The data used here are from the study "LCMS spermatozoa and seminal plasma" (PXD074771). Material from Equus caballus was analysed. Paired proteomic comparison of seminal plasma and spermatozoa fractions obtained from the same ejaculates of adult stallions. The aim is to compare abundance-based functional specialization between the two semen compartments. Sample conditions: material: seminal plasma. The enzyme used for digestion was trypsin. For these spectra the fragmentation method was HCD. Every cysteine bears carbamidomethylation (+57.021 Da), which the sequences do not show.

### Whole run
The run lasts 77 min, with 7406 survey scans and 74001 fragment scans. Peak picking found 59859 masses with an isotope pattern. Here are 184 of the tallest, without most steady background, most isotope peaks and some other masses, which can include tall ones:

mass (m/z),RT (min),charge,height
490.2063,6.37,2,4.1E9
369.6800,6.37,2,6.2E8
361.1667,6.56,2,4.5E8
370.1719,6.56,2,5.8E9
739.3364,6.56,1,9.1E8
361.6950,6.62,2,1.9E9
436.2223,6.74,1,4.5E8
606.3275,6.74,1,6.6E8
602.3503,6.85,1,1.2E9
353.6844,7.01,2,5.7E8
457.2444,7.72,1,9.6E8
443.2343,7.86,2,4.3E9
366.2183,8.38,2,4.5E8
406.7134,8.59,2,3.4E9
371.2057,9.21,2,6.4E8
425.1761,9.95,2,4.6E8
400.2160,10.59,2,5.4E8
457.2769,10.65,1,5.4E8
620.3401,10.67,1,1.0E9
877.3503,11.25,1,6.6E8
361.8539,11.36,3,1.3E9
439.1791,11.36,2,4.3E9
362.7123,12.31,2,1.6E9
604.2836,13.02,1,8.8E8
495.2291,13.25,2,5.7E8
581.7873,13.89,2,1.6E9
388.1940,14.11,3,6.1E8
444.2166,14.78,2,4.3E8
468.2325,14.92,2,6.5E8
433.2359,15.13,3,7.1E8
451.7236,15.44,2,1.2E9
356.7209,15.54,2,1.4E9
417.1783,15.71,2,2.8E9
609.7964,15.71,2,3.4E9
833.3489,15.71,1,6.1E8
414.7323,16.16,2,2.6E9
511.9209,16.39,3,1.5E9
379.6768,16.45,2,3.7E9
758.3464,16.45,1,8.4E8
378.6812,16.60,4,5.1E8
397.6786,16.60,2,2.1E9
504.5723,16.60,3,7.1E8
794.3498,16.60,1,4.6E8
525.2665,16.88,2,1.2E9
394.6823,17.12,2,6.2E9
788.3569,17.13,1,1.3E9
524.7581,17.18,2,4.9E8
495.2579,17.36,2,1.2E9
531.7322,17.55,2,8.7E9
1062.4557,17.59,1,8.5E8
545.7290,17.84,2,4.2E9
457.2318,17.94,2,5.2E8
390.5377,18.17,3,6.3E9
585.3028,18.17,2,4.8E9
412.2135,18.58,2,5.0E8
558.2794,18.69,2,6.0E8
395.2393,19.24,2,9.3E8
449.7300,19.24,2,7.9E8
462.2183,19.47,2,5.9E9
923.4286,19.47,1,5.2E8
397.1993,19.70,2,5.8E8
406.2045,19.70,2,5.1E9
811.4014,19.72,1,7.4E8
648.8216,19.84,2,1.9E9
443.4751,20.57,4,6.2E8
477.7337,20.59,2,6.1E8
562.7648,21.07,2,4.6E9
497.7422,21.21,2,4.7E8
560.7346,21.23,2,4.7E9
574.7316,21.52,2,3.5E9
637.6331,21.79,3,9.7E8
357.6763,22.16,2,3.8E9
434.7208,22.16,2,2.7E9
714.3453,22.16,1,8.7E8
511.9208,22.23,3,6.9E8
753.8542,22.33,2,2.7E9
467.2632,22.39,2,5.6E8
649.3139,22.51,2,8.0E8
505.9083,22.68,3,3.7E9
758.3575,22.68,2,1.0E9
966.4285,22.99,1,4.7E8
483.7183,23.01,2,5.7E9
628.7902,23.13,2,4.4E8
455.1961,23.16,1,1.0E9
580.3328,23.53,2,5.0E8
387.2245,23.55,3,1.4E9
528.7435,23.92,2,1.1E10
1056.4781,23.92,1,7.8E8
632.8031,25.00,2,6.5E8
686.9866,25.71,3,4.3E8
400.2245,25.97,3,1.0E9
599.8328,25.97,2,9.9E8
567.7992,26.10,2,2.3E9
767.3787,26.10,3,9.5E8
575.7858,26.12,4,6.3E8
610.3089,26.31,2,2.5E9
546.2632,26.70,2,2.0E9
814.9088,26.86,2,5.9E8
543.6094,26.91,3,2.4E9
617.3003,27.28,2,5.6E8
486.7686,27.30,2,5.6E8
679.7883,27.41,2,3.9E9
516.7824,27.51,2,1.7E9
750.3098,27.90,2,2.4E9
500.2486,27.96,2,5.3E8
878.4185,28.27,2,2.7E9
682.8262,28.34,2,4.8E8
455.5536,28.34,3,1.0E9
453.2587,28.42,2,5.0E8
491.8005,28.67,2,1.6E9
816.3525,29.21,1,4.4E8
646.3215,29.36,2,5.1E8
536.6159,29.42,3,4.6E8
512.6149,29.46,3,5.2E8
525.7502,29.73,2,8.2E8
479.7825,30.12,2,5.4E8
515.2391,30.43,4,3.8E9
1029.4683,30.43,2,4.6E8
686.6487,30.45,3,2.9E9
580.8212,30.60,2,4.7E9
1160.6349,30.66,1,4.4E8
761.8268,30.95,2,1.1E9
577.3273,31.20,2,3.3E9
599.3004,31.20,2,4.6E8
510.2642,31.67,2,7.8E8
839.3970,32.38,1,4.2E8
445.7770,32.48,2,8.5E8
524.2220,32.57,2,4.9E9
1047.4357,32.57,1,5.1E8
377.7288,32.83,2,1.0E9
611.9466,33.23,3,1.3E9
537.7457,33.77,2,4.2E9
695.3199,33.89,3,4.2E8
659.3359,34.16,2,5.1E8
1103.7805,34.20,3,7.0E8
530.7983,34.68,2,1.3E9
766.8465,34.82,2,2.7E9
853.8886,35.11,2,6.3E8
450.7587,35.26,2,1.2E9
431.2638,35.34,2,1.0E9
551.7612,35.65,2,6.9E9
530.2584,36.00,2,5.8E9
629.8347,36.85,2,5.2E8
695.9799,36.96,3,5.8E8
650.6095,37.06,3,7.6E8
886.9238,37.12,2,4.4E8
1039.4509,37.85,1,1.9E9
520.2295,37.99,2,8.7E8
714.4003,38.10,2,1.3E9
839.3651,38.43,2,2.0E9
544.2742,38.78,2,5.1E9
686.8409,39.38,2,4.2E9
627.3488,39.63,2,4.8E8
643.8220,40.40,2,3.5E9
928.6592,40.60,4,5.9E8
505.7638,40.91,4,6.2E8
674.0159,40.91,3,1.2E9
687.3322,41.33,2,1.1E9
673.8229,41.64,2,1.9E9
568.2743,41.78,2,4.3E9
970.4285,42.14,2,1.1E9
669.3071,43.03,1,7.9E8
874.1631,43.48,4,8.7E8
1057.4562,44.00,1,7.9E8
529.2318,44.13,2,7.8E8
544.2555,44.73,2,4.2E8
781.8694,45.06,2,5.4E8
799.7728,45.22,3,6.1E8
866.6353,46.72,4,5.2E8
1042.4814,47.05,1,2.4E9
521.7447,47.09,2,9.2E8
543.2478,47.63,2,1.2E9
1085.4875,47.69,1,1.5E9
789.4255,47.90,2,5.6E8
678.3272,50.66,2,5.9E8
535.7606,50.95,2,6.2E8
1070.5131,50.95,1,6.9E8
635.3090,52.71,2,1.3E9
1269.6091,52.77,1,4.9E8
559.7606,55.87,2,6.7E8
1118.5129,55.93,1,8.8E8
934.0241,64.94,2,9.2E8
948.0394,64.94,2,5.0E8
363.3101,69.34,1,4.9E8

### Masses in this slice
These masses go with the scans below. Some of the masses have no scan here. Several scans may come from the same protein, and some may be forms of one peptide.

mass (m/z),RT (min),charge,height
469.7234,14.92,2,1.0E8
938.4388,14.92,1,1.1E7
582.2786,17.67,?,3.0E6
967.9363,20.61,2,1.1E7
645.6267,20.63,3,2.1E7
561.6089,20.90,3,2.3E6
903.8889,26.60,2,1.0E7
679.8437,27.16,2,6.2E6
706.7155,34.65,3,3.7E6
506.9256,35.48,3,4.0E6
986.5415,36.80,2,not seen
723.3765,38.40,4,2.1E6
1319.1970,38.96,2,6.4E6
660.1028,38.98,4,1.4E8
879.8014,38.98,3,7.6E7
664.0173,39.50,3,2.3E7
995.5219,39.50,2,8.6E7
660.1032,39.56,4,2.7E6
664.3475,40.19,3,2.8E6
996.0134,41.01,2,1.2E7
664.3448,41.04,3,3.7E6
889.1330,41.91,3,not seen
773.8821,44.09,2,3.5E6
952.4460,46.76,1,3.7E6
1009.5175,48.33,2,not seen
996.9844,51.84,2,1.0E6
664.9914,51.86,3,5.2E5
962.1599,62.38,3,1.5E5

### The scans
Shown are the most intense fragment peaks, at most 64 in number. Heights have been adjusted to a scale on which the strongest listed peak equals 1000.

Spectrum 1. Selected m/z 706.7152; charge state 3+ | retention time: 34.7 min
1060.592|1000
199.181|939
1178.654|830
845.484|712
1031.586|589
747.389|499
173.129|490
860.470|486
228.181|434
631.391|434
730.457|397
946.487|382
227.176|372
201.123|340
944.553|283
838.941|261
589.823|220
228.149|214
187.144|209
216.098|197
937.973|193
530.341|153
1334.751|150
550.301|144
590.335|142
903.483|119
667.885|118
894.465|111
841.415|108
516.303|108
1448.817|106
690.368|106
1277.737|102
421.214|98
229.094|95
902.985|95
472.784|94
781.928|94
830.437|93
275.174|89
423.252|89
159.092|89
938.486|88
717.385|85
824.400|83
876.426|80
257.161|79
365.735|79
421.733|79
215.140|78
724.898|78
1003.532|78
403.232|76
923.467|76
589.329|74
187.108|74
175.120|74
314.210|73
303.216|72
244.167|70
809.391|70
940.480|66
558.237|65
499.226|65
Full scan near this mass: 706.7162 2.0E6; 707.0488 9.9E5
Top hit: ILSQNNNGVFSVDVTNLRK, probability 0.99
Interpreted peaks: 199.181 [a2], 1178.654 [y10], 845.484 [y7], 1031.586 [y9], 173.129 [internal-LS-CO], 631.391 [y5], 730.457 [y6], 946.487 [y17++], 227.176 [b2], 201.123 [internal-LS], 944.553 [y8], 838.941 [y15++], 589.823 [y10++], 216.098 [internal-SQ], 937.973 [y17-NH3++], 530.341 [y4], 1334.751 [y12], 903.483 [y16++ 13C], 667.885 [y12++], 894.465 [y16-NH3++], 841.415 [b8], 516.303 [y9++], 1277.737 [y11], 229.094 [internal-NN], 902.985 [y16++], 472.784 [y8++], 781.928 [y14++], 830.437 [y15-NH3++], 423.252 [y7++], 824.400 [b8-NH3], 257.161 [y4-NH3++], 365.735 [y6++], 724.898 [y13++], 923.467 [b9-NH3], 187.108 [internal-SV], 314.210 [b3], 303.216 [y2], 940.480 [b9]

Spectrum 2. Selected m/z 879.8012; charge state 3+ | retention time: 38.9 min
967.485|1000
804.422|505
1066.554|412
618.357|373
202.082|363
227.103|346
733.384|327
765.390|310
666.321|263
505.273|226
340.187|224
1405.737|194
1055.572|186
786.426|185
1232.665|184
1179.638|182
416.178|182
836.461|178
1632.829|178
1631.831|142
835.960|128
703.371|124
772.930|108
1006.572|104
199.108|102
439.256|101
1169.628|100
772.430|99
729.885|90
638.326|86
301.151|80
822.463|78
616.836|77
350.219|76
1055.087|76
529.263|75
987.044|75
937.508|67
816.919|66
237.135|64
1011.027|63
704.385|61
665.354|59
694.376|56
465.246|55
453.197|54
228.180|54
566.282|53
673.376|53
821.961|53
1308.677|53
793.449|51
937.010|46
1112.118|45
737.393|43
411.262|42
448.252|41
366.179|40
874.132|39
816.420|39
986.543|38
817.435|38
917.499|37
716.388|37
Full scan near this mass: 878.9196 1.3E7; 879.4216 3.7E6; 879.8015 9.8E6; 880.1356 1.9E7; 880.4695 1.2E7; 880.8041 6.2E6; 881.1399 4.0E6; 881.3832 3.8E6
Top hit: SNVDLHVLKPEPELVYADLGSSVR, probability 0.99
Interpreted peaks: 967.485 [y9], 804.422 [y8], 1066.554 [y10], 618.357 [y6], 202.082 [b2], 227.103 [internal-PE], 733.384 [y7], 765.390 [b7], 666.321 [b6], 505.273 [y5], 340.187 [internal-PEL], 1405.737 [y13], 786.426 [b14++], 1232.665 [b11], 1179.638 [y11], 416.178 [b4], 836.461 [b15++ 13C], 1632.829 [y15 13C], 1631.831 [y15], 835.960 [b15++], 703.371 [y13++], 1006.572 [b9], 199.108 [internal-PE-CO], 439.256 [internal-PELV], 729.885 [b13++], 638.326 [a6], 301.151 [b3], 616.836 [b11++], 350.219 [internal-LHV], 529.263 [b5], 987.044 [y18++ 13C], 937.508 [y17++ 13C], 816.919 [y15++ 13C], 237.135 [internal-HV], 665.354 [internal-PEPELV], 465.246 [internal-VDLH], 453.197 [internal-PEPE], 566.282 [internal-PEPEL], 1308.677 [y12], 937.010 [y17++], 737.393 [a7], 448.252 [y4], 366.179 [internal-DLH], 874.132 [parent-NH3+++], 816.420 [y15++], 986.543 [y18++], 917.499 [b16++]

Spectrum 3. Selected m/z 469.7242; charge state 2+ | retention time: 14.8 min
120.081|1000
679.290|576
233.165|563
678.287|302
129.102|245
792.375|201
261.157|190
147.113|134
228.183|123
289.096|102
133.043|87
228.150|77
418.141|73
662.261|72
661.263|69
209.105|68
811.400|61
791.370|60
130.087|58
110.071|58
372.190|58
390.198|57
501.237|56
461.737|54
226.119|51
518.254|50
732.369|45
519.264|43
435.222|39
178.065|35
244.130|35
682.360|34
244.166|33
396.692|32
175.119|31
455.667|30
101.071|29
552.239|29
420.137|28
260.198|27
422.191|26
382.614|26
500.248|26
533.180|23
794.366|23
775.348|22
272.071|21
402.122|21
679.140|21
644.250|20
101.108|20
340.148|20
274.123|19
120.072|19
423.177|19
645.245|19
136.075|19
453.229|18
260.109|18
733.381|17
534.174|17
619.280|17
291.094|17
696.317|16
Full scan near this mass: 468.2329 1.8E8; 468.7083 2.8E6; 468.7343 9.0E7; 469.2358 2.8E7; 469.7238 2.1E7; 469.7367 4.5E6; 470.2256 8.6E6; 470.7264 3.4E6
Top hit: FLCQENK, probability 0.99
Interpreted peaks: 120.081 [immonium F], 233.165 [a2], 678.287 [b5], 129.102 [y1-H2O], 261.157 [b2], 147.113 [y1], 289.096 [internal-CQ], 133.043 [immonium C(cam)], 418.141 [internal-CQE], 661.263 [b5-NH3], 791.370 [y6], 130.087 [y1-NH3], 372.190 [y3-H2O], 390.198 [y3], 501.237 [y4-NH3], 518.254 [y4], 244.130 [y2-NH3], 101.071 [immonium Q], 500.248 [y4-H2O], 101.108 [immonium K], 274.123 [internal-LC]

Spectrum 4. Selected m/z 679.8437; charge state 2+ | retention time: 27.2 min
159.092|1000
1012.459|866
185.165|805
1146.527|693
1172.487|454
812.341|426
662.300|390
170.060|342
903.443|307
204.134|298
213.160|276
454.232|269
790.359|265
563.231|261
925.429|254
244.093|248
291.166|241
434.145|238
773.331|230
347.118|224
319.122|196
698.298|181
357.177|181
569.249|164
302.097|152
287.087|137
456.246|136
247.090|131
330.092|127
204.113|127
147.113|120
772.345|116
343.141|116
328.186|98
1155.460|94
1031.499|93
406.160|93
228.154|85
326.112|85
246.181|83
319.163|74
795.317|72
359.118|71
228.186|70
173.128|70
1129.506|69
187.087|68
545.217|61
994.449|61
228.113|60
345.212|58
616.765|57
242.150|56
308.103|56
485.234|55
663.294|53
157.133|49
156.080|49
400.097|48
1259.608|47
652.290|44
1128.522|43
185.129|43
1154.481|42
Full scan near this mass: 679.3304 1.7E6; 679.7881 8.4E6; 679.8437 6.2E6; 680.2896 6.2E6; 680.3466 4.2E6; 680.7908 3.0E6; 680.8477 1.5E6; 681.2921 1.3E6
Top hit: VIDQLQVEDDGK, probability 0.99
Interpreted peaks: 185.165 [a2], 1146.527 [y10], 662.300 [y6], 903.443 [y8], 204.134 [y2], 213.160 [b2], 790.359 [y7], 563.231 [y5], 773.331 [y7-NH3], 357.177 [internal-IDQ], 456.246 [b4], 147.113 [y1], 772.345 [y7-H2O], 328.186 [b3], 1031.499 [y9], 319.163 [y3], 1129.506 [y10-NH3], 545.217 [y5-H2O], 485.234 [internal-DQLQ], 1259.608 [y11], 1128.522 [y10-H2O]

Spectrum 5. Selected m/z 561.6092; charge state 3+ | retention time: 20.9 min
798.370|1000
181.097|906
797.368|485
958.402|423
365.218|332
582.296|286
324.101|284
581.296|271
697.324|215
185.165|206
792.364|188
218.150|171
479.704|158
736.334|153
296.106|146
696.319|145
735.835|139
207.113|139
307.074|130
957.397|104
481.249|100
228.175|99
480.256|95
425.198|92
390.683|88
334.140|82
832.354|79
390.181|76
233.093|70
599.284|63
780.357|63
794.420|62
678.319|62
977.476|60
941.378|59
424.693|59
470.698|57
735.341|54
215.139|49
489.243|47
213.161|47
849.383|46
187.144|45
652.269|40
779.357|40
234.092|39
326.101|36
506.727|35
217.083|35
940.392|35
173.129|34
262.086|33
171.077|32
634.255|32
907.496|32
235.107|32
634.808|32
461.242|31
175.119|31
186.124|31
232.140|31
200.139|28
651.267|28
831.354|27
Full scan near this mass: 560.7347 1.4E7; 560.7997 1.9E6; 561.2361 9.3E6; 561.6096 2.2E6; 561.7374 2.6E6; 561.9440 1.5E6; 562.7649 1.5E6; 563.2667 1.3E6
Top hit: unassigned

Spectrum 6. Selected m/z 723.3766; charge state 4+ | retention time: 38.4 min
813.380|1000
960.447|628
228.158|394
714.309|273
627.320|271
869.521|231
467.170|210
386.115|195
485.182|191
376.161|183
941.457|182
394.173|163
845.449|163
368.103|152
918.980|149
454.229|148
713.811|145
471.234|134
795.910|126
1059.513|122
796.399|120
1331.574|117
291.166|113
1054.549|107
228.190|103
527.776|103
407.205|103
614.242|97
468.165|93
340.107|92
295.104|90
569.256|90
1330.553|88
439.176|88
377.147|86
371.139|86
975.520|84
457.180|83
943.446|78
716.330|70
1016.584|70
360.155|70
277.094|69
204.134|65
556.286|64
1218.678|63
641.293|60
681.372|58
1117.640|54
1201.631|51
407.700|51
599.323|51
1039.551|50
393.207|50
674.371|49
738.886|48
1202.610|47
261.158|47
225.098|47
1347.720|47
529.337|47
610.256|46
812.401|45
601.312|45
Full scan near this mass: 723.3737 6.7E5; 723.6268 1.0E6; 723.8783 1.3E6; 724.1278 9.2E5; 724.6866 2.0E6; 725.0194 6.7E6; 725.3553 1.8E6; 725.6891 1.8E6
Top hit: SRPSQAWQLFVNEETTFPSRPSVVK, probability 0.99
Interpreted peaks: 627.320 [b6], 869.521 [y8], 941.457 [b8], 845.449 [y15++], 918.980 [y16++], 471.234 [b8++], 795.910 [y14++], 1054.549 [b9], 527.776 [b9++], 407.205 [b7++], 975.520 [y17++], 1016.584 [y9], 556.286 [b5], 1218.678 [y11], 1117.640 [y10], 1201.631 [b10], 599.323 [a6], 1039.551 [y18++], 674.371 [y12++], 738.886 [y13++], 1347.720 [y12], 529.337 [y5], 601.312 [b10++]

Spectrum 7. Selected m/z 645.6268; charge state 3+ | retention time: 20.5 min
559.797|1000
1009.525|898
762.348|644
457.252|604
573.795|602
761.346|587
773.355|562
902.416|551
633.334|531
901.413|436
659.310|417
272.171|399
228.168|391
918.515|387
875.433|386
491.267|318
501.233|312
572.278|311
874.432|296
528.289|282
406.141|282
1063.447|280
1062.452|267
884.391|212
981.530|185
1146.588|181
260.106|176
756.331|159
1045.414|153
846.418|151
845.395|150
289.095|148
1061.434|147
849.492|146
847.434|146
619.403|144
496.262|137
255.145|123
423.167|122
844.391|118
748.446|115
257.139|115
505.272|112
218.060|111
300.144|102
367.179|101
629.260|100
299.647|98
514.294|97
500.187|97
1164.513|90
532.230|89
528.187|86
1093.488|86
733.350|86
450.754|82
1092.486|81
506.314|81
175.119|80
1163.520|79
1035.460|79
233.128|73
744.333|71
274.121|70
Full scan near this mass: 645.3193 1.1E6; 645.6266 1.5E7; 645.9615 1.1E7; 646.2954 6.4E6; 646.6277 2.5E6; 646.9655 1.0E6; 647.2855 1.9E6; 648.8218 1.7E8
Top hit: KEDAGPYLCGANSDGQPR, probability 0.99
Interpreted peaks: 457.252 [y4], 761.346 [b7], 773.355 [y7], 901.413 [y9], 659.310 [y6], 272.171 [y2], 501.233 [b5], 572.278 [y5], 874.432 [b8], 884.391 [y9-NH3], 756.331 [y7-NH3], 289.095 [internal-CGA], 1061.434 [y10], 255.145 [y2-NH3], 844.391 [y8], 299.647 [b6++], 733.350 [a7], 175.119 [y1]

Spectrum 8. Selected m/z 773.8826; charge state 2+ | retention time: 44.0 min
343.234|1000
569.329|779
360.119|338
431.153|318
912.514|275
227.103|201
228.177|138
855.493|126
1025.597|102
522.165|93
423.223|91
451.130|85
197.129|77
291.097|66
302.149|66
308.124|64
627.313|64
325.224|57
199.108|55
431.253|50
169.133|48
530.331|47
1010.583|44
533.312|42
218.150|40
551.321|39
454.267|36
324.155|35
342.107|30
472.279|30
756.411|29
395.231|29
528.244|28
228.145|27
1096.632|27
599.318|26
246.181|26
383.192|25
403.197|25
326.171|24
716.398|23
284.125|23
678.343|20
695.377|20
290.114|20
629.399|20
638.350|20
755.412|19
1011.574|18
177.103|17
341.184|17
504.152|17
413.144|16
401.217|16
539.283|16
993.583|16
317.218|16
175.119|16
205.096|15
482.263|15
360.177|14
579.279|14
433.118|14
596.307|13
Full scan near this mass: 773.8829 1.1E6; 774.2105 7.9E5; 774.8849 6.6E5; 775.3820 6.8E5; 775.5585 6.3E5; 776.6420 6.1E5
Top hit: (+27.99)-FDCALGPEVVNVAK, probability 0.85; alternatively anything else, probability 0.15
Interpreted peaks: 912.514 [y9], 855.493 [y8], 1025.597 [y10], 522.165 [b4], 451.130 [b3], 291.097 [b2], 530.331 [y5], 218.150 [y2], 1096.632 [y11], 629.399 [y6], 504.152 [b4-H2O], 317.218 [y3], 433.118 [b3-H2O]

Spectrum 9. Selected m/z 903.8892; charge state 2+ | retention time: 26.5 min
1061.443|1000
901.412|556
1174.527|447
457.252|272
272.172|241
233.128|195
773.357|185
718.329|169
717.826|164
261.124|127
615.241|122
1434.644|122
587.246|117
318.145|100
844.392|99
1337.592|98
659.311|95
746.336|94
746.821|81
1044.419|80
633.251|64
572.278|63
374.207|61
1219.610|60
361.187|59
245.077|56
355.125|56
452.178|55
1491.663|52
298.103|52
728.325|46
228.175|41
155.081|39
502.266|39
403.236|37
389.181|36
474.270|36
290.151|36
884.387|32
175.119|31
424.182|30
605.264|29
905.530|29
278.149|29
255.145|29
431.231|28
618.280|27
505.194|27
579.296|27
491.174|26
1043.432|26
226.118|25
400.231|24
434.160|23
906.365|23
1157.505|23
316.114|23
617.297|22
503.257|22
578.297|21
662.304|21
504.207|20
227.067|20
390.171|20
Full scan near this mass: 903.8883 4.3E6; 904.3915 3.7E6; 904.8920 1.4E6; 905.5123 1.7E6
Compared with scan 7, this peptide measures about 128.09 Da lighter. Recurring here: that scan's y2, y4, y5, y6, y7, y8, y9 and y10. Shifted by that mass: scan 7's b7 to 633.251 (b6 here), b8 to 746.336 (b7 here).
Top hit: EDAGPYLCGANSDGQPR, probability 0.99
Interpreted peaks: 1061.443 [y10], 901.412 [y9], 1174.527 [y11], 457.252 [y4], 272.172 [y2], 233.128 [internal-PY-CO], 773.357 [y7], 718.329 [y13++ 13C], 717.826 [y13++], 261.124 [internal-PY], 615.241 [b6-H2O], 1434.644 [y13], 318.145 [internal-GPY], 844.392 [y8], 1337.592 [y12], 659.311 [y6], 746.336 [b7], 1044.419 [y10-NH3], 633.251 [b6], 572.278 [y5], 374.207 [internal-PYL], 245.077 [b2], 355.125 [b4-H2O], 452.178 [b5-H2O], 1491.663 [y14], 298.103 [b3-H2O], 728.325 [b7-H2O], 155.081 [internal-GP], 389.181 [internal-AGPY], 884.387 [y9-NH3], 175.119 [y1], 255.145 [y2-NH3], 431.231 [internal-GPYL], 1043.432 [y10-H2O], 226.118 [internal-QP], 400.231 [y3], 906.365 [b8], 1157.505 [y11-NH3], 316.114 [b3], 227.067 [b2-H2O]

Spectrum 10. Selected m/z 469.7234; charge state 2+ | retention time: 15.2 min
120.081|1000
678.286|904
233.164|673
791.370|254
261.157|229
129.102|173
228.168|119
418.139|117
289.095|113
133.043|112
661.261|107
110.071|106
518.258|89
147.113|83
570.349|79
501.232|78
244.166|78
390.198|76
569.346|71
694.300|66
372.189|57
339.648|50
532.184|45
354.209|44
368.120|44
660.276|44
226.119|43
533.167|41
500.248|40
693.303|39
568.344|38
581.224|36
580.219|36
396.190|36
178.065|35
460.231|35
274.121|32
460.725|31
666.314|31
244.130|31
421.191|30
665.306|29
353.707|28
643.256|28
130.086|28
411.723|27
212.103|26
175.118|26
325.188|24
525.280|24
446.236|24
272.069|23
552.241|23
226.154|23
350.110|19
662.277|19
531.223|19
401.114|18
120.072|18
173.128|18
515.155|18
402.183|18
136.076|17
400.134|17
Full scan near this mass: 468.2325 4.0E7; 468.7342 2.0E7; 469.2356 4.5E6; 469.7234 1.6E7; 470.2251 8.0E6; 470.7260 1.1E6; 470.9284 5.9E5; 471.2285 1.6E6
Same precursor as scan 3 and at about the same time. The peaks in common include scan 3's b2, b5, y1, y3, y4 and y6.
Top hit: FLCQENK, probability 0.99
Interpreted peaks: 120.081 [immonium F], 678.286 [b5], 233.164 [a2], 791.370 [y6], 261.157 [b2], 129.102 [y1-H2O], 418.139 [internal-CQE], 289.095 [internal-CQ], 133.043 [immonium C(cam)], 661.261 [b5-NH3], 518.258 [y4], 147.113 [y1], 501.232 [y4-NH3], 390.198 [y3], 372.189 [y3-H2O], 339.648 [y5++], 532.184 [internal-CQEN], 660.276 [b5-H2O], 500.248 [y4-H2O], 396.190 [y6++], 274.121 [internal-LC], 460.725 [parent-H2O++], 244.130 [y2-NH3], 421.191 [b3], 130.086 [y1-NH3], 531.223 [internal-LCQE], 402.183 [internal-LCQ]

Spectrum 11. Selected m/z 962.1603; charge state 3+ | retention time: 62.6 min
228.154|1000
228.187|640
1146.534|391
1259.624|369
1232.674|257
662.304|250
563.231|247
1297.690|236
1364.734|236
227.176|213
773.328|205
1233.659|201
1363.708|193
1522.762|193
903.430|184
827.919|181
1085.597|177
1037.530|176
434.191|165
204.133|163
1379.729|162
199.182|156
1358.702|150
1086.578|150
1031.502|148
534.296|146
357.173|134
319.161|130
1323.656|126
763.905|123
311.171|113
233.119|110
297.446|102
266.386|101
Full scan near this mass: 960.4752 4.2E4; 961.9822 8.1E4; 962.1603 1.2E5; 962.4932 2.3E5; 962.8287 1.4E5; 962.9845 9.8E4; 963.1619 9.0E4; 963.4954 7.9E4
Against scan 4, the neutral mass is about 1525.79 Da heavier. Shared peaks include scan 4's y2, y3, y5, y6, y8, y9, y10 and y11.
Top hit: LIIQGTTQTEFFFVIDQLQVEDDGK, probability 0.99
Interpreted peaks: 1146.534 [y10], 1259.624 [y11], 1232.674 [b11], 662.304 [y6], 563.231 [y5], 227.176 [b2], 773.328 [y7-NH3], 903.430 [y8], 1085.597 [b10], 434.191 [y4], 204.133 [y2], 1379.729 [b12], 199.182 [a2], 1358.702 [y12], 1031.502 [y9], 319.161 [y3]

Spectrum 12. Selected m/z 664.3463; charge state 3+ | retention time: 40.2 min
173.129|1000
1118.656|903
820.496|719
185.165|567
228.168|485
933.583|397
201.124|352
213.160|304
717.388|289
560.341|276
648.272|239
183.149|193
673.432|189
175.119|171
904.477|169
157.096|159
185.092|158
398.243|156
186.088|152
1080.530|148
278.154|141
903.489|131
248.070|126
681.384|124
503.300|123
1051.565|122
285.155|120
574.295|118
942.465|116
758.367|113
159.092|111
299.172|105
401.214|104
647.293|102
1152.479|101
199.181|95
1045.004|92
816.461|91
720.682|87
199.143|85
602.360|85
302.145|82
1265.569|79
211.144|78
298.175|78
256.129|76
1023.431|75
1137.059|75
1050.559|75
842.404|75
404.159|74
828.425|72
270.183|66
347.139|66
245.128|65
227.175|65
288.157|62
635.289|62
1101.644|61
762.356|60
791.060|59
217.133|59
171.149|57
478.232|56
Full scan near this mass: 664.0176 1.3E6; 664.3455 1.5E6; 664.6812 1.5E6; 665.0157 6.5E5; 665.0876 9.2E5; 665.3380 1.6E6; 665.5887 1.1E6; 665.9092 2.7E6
Top hit: ILSQNNN(+0.98)GVFSVDVTNLR, probability 0.60; alternatively ILSQNN(+0.98)NGVFSVDVTNLR, probability 0.15; alternatively ILSQN(+0.98)NNGVFSVDVTNLR, probability 0.10; alternatively anything else, probability 0.15
The doubt is over which residue is modified.
Interpreted peaks, assuming the first: 717.388 [y6], 175.119 [y1], 903.489 [y8], 199.181 [a2], 816.461 [y7], 602.360 [y5], 1050.559 [y9], 842.404 [b8], 227.175 [b2]

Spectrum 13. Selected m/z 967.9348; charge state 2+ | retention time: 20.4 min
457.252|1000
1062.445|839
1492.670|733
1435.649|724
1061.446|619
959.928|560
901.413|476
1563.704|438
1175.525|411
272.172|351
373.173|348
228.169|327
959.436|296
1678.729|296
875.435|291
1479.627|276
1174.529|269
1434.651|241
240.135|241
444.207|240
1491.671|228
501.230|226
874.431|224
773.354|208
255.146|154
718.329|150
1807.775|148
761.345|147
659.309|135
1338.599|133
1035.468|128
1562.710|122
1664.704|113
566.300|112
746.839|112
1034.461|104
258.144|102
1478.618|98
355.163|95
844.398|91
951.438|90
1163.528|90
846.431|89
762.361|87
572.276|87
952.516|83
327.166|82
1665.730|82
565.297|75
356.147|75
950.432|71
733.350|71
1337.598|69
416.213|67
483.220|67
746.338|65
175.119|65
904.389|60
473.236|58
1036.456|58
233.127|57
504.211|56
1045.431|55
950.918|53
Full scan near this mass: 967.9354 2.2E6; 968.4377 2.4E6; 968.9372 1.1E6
The same neutral mass as scan 7, at another charge and at about the same time. The peaks in common include that scan's y2, y4, y5, y6, y7, y8, y9 and y10.
Top hit: KEDAGPYLCGANSDGQPR, probability 0.99
Interpreted peaks: 457.252 [y4], 1061.446 [y10], 901.413 [y9], 272.172 [y2], 373.173 [b3], 959.436 [parent-NH3++], 1174.529 [y11], 1434.651 [y13], 240.135 [b2-H2O], 444.207 [b4], 1491.671 [y14], 501.230 [b5], 874.431 [b8], 773.354 [y7], 255.146 [y2-NH3], 761.345 [b7], 659.309 [y6], 1035.468 [b9 13C], 1562.710 [y15], 746.839 [y14++ 13C], 1034.461 [b9], 258.144 [b2], 1478.618 [b14], 355.163 [b3-H2O], 844.398 [y8], 846.431 [a8], 572.276 [y5], 356.147 [b3-NH3], 733.350 [a7], 1337.598 [y12], 416.213 [a4], 483.220 [b5-H2O], 746.338 [y14++], 175.119 [y1], 473.236 [a5]

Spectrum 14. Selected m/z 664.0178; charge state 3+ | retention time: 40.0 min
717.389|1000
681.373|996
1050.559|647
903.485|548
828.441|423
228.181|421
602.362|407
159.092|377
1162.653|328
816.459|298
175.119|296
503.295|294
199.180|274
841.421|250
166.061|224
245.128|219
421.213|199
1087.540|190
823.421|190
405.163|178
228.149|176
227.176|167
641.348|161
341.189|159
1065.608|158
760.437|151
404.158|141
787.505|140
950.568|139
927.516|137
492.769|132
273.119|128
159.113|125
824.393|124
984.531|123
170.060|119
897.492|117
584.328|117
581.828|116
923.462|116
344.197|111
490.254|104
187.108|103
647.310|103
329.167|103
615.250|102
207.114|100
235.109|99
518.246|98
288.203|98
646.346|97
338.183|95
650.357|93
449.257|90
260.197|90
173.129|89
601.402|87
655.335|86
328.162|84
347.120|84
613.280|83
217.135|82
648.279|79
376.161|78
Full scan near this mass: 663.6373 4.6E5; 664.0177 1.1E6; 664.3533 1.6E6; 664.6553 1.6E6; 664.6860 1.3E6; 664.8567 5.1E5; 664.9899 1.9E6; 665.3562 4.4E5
Against scan 1, the neutral mass is about 128.09 Da lighter. The peaks in common include scan 1's b2 and b8. Shifted by that mass: that scan's y2 to 175.119 (y1 here), y5 to 503.295 (y4 here), y6 to 602.362 (y5 here), y7 to 717.389 (y6 here), y8 to 816.459 (y7 here).
Top hit: ILSQNNNGVFSVDVTNLR, probability 0.99
Interpreted peaks: 717.389 [y6], 1050.559 [y9], 903.485 [y8], 602.362 [y5], 816.459 [y7], 175.119 [y1], 503.295 [y4], 199.180 [a2], 841.421 [b8], 227.176 [b2], 824.393 [b8-NH3], 923.462 [b9-NH3], 288.203 [y2]

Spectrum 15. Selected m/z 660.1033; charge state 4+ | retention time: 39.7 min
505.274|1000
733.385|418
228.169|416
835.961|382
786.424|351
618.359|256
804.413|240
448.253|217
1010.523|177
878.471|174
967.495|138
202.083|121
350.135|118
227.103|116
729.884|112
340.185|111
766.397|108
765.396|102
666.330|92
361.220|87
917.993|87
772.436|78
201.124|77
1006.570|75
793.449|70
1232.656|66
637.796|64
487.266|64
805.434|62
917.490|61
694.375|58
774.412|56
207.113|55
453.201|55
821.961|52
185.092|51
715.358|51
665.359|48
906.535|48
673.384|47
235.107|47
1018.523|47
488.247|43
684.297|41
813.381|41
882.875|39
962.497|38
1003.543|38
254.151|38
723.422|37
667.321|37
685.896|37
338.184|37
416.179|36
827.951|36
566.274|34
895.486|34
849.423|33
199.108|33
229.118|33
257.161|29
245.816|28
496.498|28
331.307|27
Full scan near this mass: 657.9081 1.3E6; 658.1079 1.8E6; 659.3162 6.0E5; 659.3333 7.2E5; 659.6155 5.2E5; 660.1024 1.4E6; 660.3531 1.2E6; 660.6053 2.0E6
The same neutral mass as scan 2, at another charge. Shared peaks include scan 2's b15++, b16++, y4, y5, y6, y7, y8 and y9.
Top hit: SNVDLHVLKPEPELVYADLGSSVR, probability 0.99
Interpreted peaks: 505.274 [y5], 733.385 [y7], 835.961 [b15++], 786.424 [b14++], 618.359 [y6], 804.413 [y8], 448.253 [y4], 1010.523 [b18++], 878.471 [b8], 967.495 [y9], 202.083 [b2], 350.135 [internal-YAD], 227.103 [internal-PE], 729.884 [b13++], 340.185 [internal-PEL], 765.396 [b7], 666.330 [b6], 361.220 [y3], 917.993 [b16++ 13C], 201.124 [internal-DL-CO], 1006.570 [b9], 1232.656 [b11], 487.266 [y5-H2O], 917.490 [b16++], 694.375 [y13-H2O++], 207.113 [internal-YA-CO], 453.201 [internal-PEPE], 665.359 [b12++], 235.107 [internal-YA], 488.247 [y5-NH3], 416.179 [b4], 199.108 [internal-PE-CO], 229.118 [internal-DL], 257.161 [y2-NH3]

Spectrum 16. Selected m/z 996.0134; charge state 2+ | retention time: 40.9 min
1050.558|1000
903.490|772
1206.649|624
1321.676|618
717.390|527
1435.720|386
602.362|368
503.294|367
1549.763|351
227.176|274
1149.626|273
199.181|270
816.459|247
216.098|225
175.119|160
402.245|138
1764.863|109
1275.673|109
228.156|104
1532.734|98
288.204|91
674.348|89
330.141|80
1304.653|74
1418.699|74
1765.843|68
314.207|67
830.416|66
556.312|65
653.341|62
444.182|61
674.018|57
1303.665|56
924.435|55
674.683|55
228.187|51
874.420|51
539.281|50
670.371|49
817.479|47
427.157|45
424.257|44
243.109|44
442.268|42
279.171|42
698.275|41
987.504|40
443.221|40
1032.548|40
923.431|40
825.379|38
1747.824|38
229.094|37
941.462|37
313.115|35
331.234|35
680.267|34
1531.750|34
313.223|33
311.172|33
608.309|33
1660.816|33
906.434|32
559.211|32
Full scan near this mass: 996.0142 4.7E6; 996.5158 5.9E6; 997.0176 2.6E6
Against scan 14, the neutral mass is about 0.98 Da heavier. The peaks in common include scan 14's y1, y2, y4, y5, y6, y7, y8 and y9.
Top hit: ILSQNNN(+0.98)GVFSVDVTNLR, probability 0.99
Interpreted peaks: 1050.558 [y9], 903.490 [y8], 1206.649 [y11], 1321.676 [y12], 717.390 [y6], 1435.720 [y13], 602.362 [y5], 503.294 [y4], 1549.763 [y14], 227.176 [b2], 1149.626 [y10], 199.181 [a2], 816.459 [y7], 216.098 [internal-SQ], 175.119 [y1], 402.245 [y3], 1764.863 [y16], 1532.734 [y14-NH3], 288.204 [y2], 330.141 [internal-SQN], 1304.653 [y12-NH3], 1418.699 [y13-NH3], 314.207 [b3], 830.416 [y15-H2O++], 556.312 [b5], 444.182 [internal-SQNN], 1303.665 [y12-H2O], 924.435 [b9-NH3], 874.420 [y16-NH3++], 539.281 [b5-NH3], 424.257 [b4-H2O], 243.109 [internal-QN], 442.268 [b4], 987.504 [parent-NH3++], 1032.548 [y9-H2O], 825.379 [b8-NH3], 1747.824 [y16-NH3], 229.094 [internal-NN], 941.462 [b9], 1531.750 [y14-H2O]

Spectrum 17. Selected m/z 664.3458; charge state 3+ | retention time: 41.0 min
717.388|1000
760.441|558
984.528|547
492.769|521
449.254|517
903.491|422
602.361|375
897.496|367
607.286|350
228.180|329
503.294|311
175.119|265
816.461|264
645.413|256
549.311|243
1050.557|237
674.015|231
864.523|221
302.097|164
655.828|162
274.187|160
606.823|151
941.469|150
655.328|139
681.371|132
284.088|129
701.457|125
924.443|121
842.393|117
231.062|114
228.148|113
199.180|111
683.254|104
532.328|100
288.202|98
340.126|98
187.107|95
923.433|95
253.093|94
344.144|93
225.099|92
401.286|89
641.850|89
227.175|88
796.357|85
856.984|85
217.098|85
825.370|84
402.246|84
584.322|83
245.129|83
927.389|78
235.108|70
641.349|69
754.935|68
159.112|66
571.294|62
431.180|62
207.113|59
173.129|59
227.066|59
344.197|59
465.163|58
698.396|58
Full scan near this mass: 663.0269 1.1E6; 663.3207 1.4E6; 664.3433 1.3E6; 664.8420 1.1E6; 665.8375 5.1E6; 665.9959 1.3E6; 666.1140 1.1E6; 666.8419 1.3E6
Top hit: ILSQNNN(+0.98)GVFSVDVTNLR, probability 0.45; alternatively ILSQNN(+0.98)NGVFSVDVTNLR, probability 0.25; alternatively ILSQN(+0.98)NNGVFSVDVTNLR, probability 0.20; alternatively ILSQ(+0.98)NNNGVFSVDVTNLR, probability 0.05
The doubt is over which residue is modified.
Interpreted peaks, assuming the first: 717.388 [y6], 903.491 [y8], 602.361 [y5], 503.294 [y4], 175.119 [y1], 816.461 [y7], 1050.557 [y9], 941.469 [b9], 924.443 [b9-NH3], 842.393 [b8], 199.180 [a2], 288.202 [y2], 227.175 [b2], 825.370 [b8-NH3], 402.246 [y3]

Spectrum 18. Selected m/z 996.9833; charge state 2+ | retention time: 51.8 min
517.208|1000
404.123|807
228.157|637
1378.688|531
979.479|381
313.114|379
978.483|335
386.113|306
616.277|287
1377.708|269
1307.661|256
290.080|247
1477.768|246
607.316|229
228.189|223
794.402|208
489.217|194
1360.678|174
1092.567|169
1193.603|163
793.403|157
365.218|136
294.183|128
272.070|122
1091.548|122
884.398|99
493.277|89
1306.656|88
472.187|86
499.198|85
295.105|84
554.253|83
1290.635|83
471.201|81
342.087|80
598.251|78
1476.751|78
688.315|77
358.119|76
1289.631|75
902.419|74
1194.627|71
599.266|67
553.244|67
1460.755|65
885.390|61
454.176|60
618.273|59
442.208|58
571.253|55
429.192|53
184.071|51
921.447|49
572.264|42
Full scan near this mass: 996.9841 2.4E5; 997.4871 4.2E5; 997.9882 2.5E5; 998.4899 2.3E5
Top hit: (+27.99)-TCNLVANTLGQWNQAFK, probability 0.85; alternatively anything else, probability 0.15
Interpreted peaks: 517.208 [b4], 404.123 [b3], 979.479 [y8 13C], 978.483 [y8], 386.113 [b3-H2O], 616.277 [b5], 1377.708 [y12], 290.080 [b2], 607.316 [y5], 1360.678 [y12-NH3], 793.403 [y6], 365.218 [y3], 294.183 [y2], 272.070 [b2-H2O], 1091.548 [y9], 884.398 [b8-H2O], 493.277 [y4], 1306.656 [y11], 499.198 [b4-H2O], 1290.635 [y11-NH3 13C], 1476.751 [y13], 1289.631 [y11-NH3], 902.419 [b8], 885.390 [b8-NH3], 921.447 [y7]

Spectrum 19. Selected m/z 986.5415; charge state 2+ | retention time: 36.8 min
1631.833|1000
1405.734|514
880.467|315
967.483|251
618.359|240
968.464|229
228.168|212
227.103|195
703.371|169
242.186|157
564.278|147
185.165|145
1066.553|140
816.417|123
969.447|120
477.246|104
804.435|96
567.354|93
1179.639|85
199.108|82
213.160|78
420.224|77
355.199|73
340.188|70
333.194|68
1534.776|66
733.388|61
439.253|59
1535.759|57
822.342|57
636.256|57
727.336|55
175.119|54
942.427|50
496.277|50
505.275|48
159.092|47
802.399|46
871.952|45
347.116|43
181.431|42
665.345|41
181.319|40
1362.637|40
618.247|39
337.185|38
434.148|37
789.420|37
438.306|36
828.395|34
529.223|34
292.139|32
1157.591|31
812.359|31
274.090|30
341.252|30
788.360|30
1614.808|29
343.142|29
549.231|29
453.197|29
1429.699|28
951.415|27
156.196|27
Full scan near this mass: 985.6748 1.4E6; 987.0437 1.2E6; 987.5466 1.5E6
Relative to scan 2, this peptide measures about 665.31 Da lighter. Recurring here: scan 2's y7, y9, y10, y11, y13, y13++, y15 and y15++. Shifted by that mass: scan 2's b9 to 341.252 (b3 here), b11 to 567.354 (b5 here).
Top hit: VLKPEPELVYADLGSSVR, probability 0.99
Interpreted peaks: 1631.833 [y15], 1405.734 [y13], 880.467 [y16++], 967.483 [y9], 618.359 [y6], 227.103 [internal-PE], 703.371 [y13++], 242.186 [internal-LK], 185.165 [a2], 1066.553 [y10], 816.417 [y15++], 567.354 [b5], 1179.639 [y11], 199.108 [internal-PE-CO], 213.160 [b2], 355.199 [internal-KPE], 340.188 [internal-PEL], 1534.776 [y14], 733.388 [y7], 439.253 [internal-PELV], 175.119 [y1], 505.275 [y5], 871.952 [y16-NH3++], 337.185 [internal-KPE-H2O], 438.306 [b4], 341.252 [b3], 1614.808 [y15-NH3], 453.197 [internal-PEPE]

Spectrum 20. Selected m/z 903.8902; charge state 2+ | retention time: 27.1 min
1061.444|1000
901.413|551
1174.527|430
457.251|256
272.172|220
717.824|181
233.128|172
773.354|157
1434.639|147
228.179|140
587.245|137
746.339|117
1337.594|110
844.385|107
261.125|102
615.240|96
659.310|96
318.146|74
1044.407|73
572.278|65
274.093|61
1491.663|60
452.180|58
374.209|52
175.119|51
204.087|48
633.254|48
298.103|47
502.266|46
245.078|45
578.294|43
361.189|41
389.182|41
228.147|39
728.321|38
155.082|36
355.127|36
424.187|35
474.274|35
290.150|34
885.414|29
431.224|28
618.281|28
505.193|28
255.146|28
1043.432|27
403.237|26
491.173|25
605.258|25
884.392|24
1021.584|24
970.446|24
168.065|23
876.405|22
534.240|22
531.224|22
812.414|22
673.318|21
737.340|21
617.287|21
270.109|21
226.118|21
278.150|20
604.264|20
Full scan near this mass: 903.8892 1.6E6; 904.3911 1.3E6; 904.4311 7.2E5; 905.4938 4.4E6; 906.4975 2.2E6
The same precursor as scan 9. Shared peaks include scan 9's y8, y9, y10, y11, y12, y13, y13++ and y14.
Top hit: EDAGPYLCGANSDGQPR, probability 0.99
Interpreted peaks: 1061.444 [y10], 901.413 [y9], 1174.527 [y11], 457.251 [y4], 272.172 [y2], 717.824 [y13++], 233.128 [internal-PY-CO], 773.354 [y7], 1434.639 [y13], 746.339 [b7], 1337.594 [y12], 844.385 [y8], 261.125 [internal-PY], 615.240 [b6-H2O], 659.310 [y6], 318.146 [internal-GPY], 1044.407 [y10-NH3], 572.278 [y5], 1491.663 [y14], 452.180 [b5-H2O], 374.209 [internal-PYL], 175.119 [y1], 633.254 [b6], 298.103 [b3-H2O], 245.078 [b2], 389.182 [internal-AGPY], 728.321 [b7-H2O], 155.082 [internal-GP], 355.127 [b4-H2O], 255.146 [y2-NH3], 1043.432 [y10-H2O], 605.258 [a6], 884.392 [y9-NH3], 534.240 [internal-PYLC], 531.224 [y10++], 226.118 [internal-QP]

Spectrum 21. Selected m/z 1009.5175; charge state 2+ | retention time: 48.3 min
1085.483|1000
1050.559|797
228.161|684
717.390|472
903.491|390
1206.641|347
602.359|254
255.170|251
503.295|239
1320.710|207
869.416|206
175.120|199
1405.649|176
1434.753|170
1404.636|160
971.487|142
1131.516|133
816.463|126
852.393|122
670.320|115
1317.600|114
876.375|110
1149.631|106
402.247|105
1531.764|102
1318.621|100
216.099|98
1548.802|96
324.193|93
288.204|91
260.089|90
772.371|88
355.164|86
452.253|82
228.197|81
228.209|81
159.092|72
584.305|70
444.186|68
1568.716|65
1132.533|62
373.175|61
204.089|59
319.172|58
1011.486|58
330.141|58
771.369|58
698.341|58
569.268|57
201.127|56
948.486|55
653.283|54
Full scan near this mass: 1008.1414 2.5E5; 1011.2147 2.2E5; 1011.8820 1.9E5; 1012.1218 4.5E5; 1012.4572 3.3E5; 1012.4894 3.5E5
Against scan 14, the neutral mass is about 27.99 Da heavier. The peaks in common include scan 14's y1, y2, y4, y5, y6, y7, y8 and y9. Shifted by that mass: that scan's b2 to 255.170, b8 to 869.416.
Top hit: (+27.99)-ILSQNNNGVFSVDVTNLR, probability 0.85; alternatively anything else, probability 0.15
Interpreted peaks: 1050.559 [y9], 717.390 [y6], 903.491 [y8], 1206.641 [y11], 602.359 [y5], 255.170 [b2], 503.295 [y4], 1320.710 [y12], 869.416 [b8], 175.120 [y1], 1434.753 [y13], 816.463 [y7], 852.393 [b8-NH3], 1149.631 [y10], 402.247 [y3], 1531.764 [y14-NH3], 216.099 [internal-SQ], 1548.802 [y14], 324.193 [b3-H2O], 288.204 [y2], 452.253 [b4-H2O], 584.305 [b5], 444.186 [internal-SQNN], 330.141 [internal-SQN], 698.341 [b6]

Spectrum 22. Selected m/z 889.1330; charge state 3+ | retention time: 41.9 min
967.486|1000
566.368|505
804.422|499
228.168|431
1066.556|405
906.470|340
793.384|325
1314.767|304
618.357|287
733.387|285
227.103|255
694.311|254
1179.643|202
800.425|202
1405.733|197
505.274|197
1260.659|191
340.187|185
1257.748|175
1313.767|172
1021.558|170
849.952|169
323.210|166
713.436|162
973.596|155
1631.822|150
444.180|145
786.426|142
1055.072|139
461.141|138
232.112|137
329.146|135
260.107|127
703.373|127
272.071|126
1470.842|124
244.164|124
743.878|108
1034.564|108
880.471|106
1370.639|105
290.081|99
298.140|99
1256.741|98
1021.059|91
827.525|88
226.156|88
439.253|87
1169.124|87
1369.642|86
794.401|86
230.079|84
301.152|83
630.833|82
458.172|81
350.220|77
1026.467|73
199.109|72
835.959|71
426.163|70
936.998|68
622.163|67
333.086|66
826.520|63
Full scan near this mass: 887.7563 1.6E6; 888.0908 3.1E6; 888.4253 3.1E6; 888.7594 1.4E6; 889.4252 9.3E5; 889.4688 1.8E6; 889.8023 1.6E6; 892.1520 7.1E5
Against scan 15, this peptide measures about 27.99 Da heavier. Shared peaks include that scan's y5, y6, y7, y8 and y9. Shifted by that mass: that scan's b2 to 230.079, b6 to 694.311, b7 to 793.384, b8 to 906.470, b9 to 1034.564.
Top hit: (+27.99)-SNVDLHVLKPEPELVYADLGSSVR, probability 0.65; alternatively S(+27.99)NVDLHVLKPEPELVYADLGSSVR, probability 0.20; alternatively anything else, probability 0.15
The doubt is over which residue is modified.
Interpreted peaks, assuming the first: 967.486 [y9], 804.422 [y8], 1066.556 [y10], 906.470 [b8], 793.384 [b7], 618.357 [y6], 733.387 [y7], 227.103 [internal-PE], 694.311 [b6], 1179.643 [y11], 800.425 [b14++], 1405.733 [y13], 505.274 [y5], 1260.659 [b11], 340.187 [internal-PEL], 849.952 [b15++], 1631.822 [y15], 1055.072 [y19++], 329.146 [b3], 703.373 [y13++], 743.878 [b13++], 1034.564 [b9], 880.471 [y16++], 226.156 [internal-KP], 439.253 [internal-PELV], 1169.124 [y21++], 230.079 [b2], 301.152 [a3], 630.833 [b11++], 350.220 [internal-LHV], 199.109 [internal-PE-CO], 426.163 [b4-H2O], 936.998 [y17++]

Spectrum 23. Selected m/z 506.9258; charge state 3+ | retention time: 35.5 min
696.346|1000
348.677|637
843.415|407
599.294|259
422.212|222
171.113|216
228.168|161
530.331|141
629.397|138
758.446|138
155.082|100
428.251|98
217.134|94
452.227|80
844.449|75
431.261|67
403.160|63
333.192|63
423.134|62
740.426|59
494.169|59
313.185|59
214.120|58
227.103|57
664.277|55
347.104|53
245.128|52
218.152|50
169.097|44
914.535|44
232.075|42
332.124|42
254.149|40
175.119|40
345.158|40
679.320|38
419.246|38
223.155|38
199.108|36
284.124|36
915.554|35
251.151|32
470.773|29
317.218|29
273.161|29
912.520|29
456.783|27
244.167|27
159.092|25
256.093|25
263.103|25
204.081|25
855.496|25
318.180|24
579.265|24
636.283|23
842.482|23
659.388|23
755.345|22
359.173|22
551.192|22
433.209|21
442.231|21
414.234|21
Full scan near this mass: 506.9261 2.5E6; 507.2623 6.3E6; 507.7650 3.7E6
Relative to scan 8, this peptide measures about 28.00 Da lighter. Recurring here: that scan's y2, y3, y5, y6, y8 and y9. Moved by the same mass: scan 8's b2 to 263.103, b3 to 423.134, b4 to 494.169.
Top hit: FDCALGPEVVNVAK, probability 0.99
Interpreted peaks: 530.331 [y5], 629.397 [y6], 758.446 [y7], 428.251 [y8++], 431.261 [y4], 423.134 [b3], 740.426 [y7-H2O], 494.169 [b4], 664.277 [b6], 218.152 [y2], 419.246 [y8-H2O++], 317.218 [y3], 912.520 [y9], 263.103 [b2], 855.496 [y8], 636.283 [a6], 414.234 [y4-NH3]

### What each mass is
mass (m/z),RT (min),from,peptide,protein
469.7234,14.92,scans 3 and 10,FLCQENK,PIGR
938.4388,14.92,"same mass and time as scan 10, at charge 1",FLCQENK,PIGR
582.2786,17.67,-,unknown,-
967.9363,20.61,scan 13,KEDAGPYLCGANSDGQPR,PIGR
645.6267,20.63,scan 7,KEDAGPYLCGANSDGQPR,PIGR
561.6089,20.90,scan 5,unknown,-
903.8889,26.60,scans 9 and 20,EDAGPYLCGANSDGQPR,PIGR
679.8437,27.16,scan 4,VIDQLQVEDDGK,PIGR
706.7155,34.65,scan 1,ILSQNNNGVFSVDVTNLRK,PIGR
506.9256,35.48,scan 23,FDCALGPEVVNVAK,PIGR
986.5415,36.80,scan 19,VLKPEPELVYADLGSSVR,PIGR
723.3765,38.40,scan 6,SRPSQAWQLFVNEETTFPSRPSVVK,PIGR
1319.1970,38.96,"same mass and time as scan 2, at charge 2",SNVDLHVLKPEPELVYADLGSSVR,PIGR
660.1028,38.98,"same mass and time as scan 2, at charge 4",SNVDLHVLKPEPELVYADLGSSVR,PIGR
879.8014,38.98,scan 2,SNVDLHVLKPEPELVYADLGSSVR,PIGR
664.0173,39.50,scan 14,ILSQNNNGVFSVDVTNLR,PIGR
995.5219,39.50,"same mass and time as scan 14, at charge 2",ILSQNNNGVFSVDVTNLR,PIGR
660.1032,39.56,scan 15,SNVDLHVLKPEPELVYADLGSSVR,PIGR
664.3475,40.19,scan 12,ILSQNNN(+0.98)GVFSVDVTNLR (site uncertain),PIGR
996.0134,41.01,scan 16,ILSQNNN(+0.98)GVFSVDVTNLR,PIGR
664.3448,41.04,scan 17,ILSQNNN(+0.98)GVFSVDVTNLR (site uncertain),PIGR
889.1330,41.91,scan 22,(+27.99)-SNVDLHVLKPEPELVYADLGSSVR (site uncertain),PIGR
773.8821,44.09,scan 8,(+27.99)-FDCALGPEVVNVAK,PIGR
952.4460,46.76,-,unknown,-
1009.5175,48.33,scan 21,(+27.99)-ILSQNNNGVFSVDVTNLR,PIGR
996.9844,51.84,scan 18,(+27.99)-TCNLVANTLGQWNQAFK,PIGR
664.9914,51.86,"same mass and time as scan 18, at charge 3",(+27.99)-TCNLVANTLGQWNQAFK,PIGR
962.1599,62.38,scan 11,LIIQGTTQTEFFFVIDQLQVEDDGK,PIGR

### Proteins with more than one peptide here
- Scans 1, 2, 3, 4, 6, 7, 8, 9, 10, 11, 12, 13, 14, 15, 16, 17, 18, 19, 20, 21, 22 and 23: 12 peptides of Polymeric immunoglobulin receptor (PIGR, A0A9L0T780). These scans cover residues 294-318, 332-376, 379-395, 398-433 and 435-459 of its 862 residues.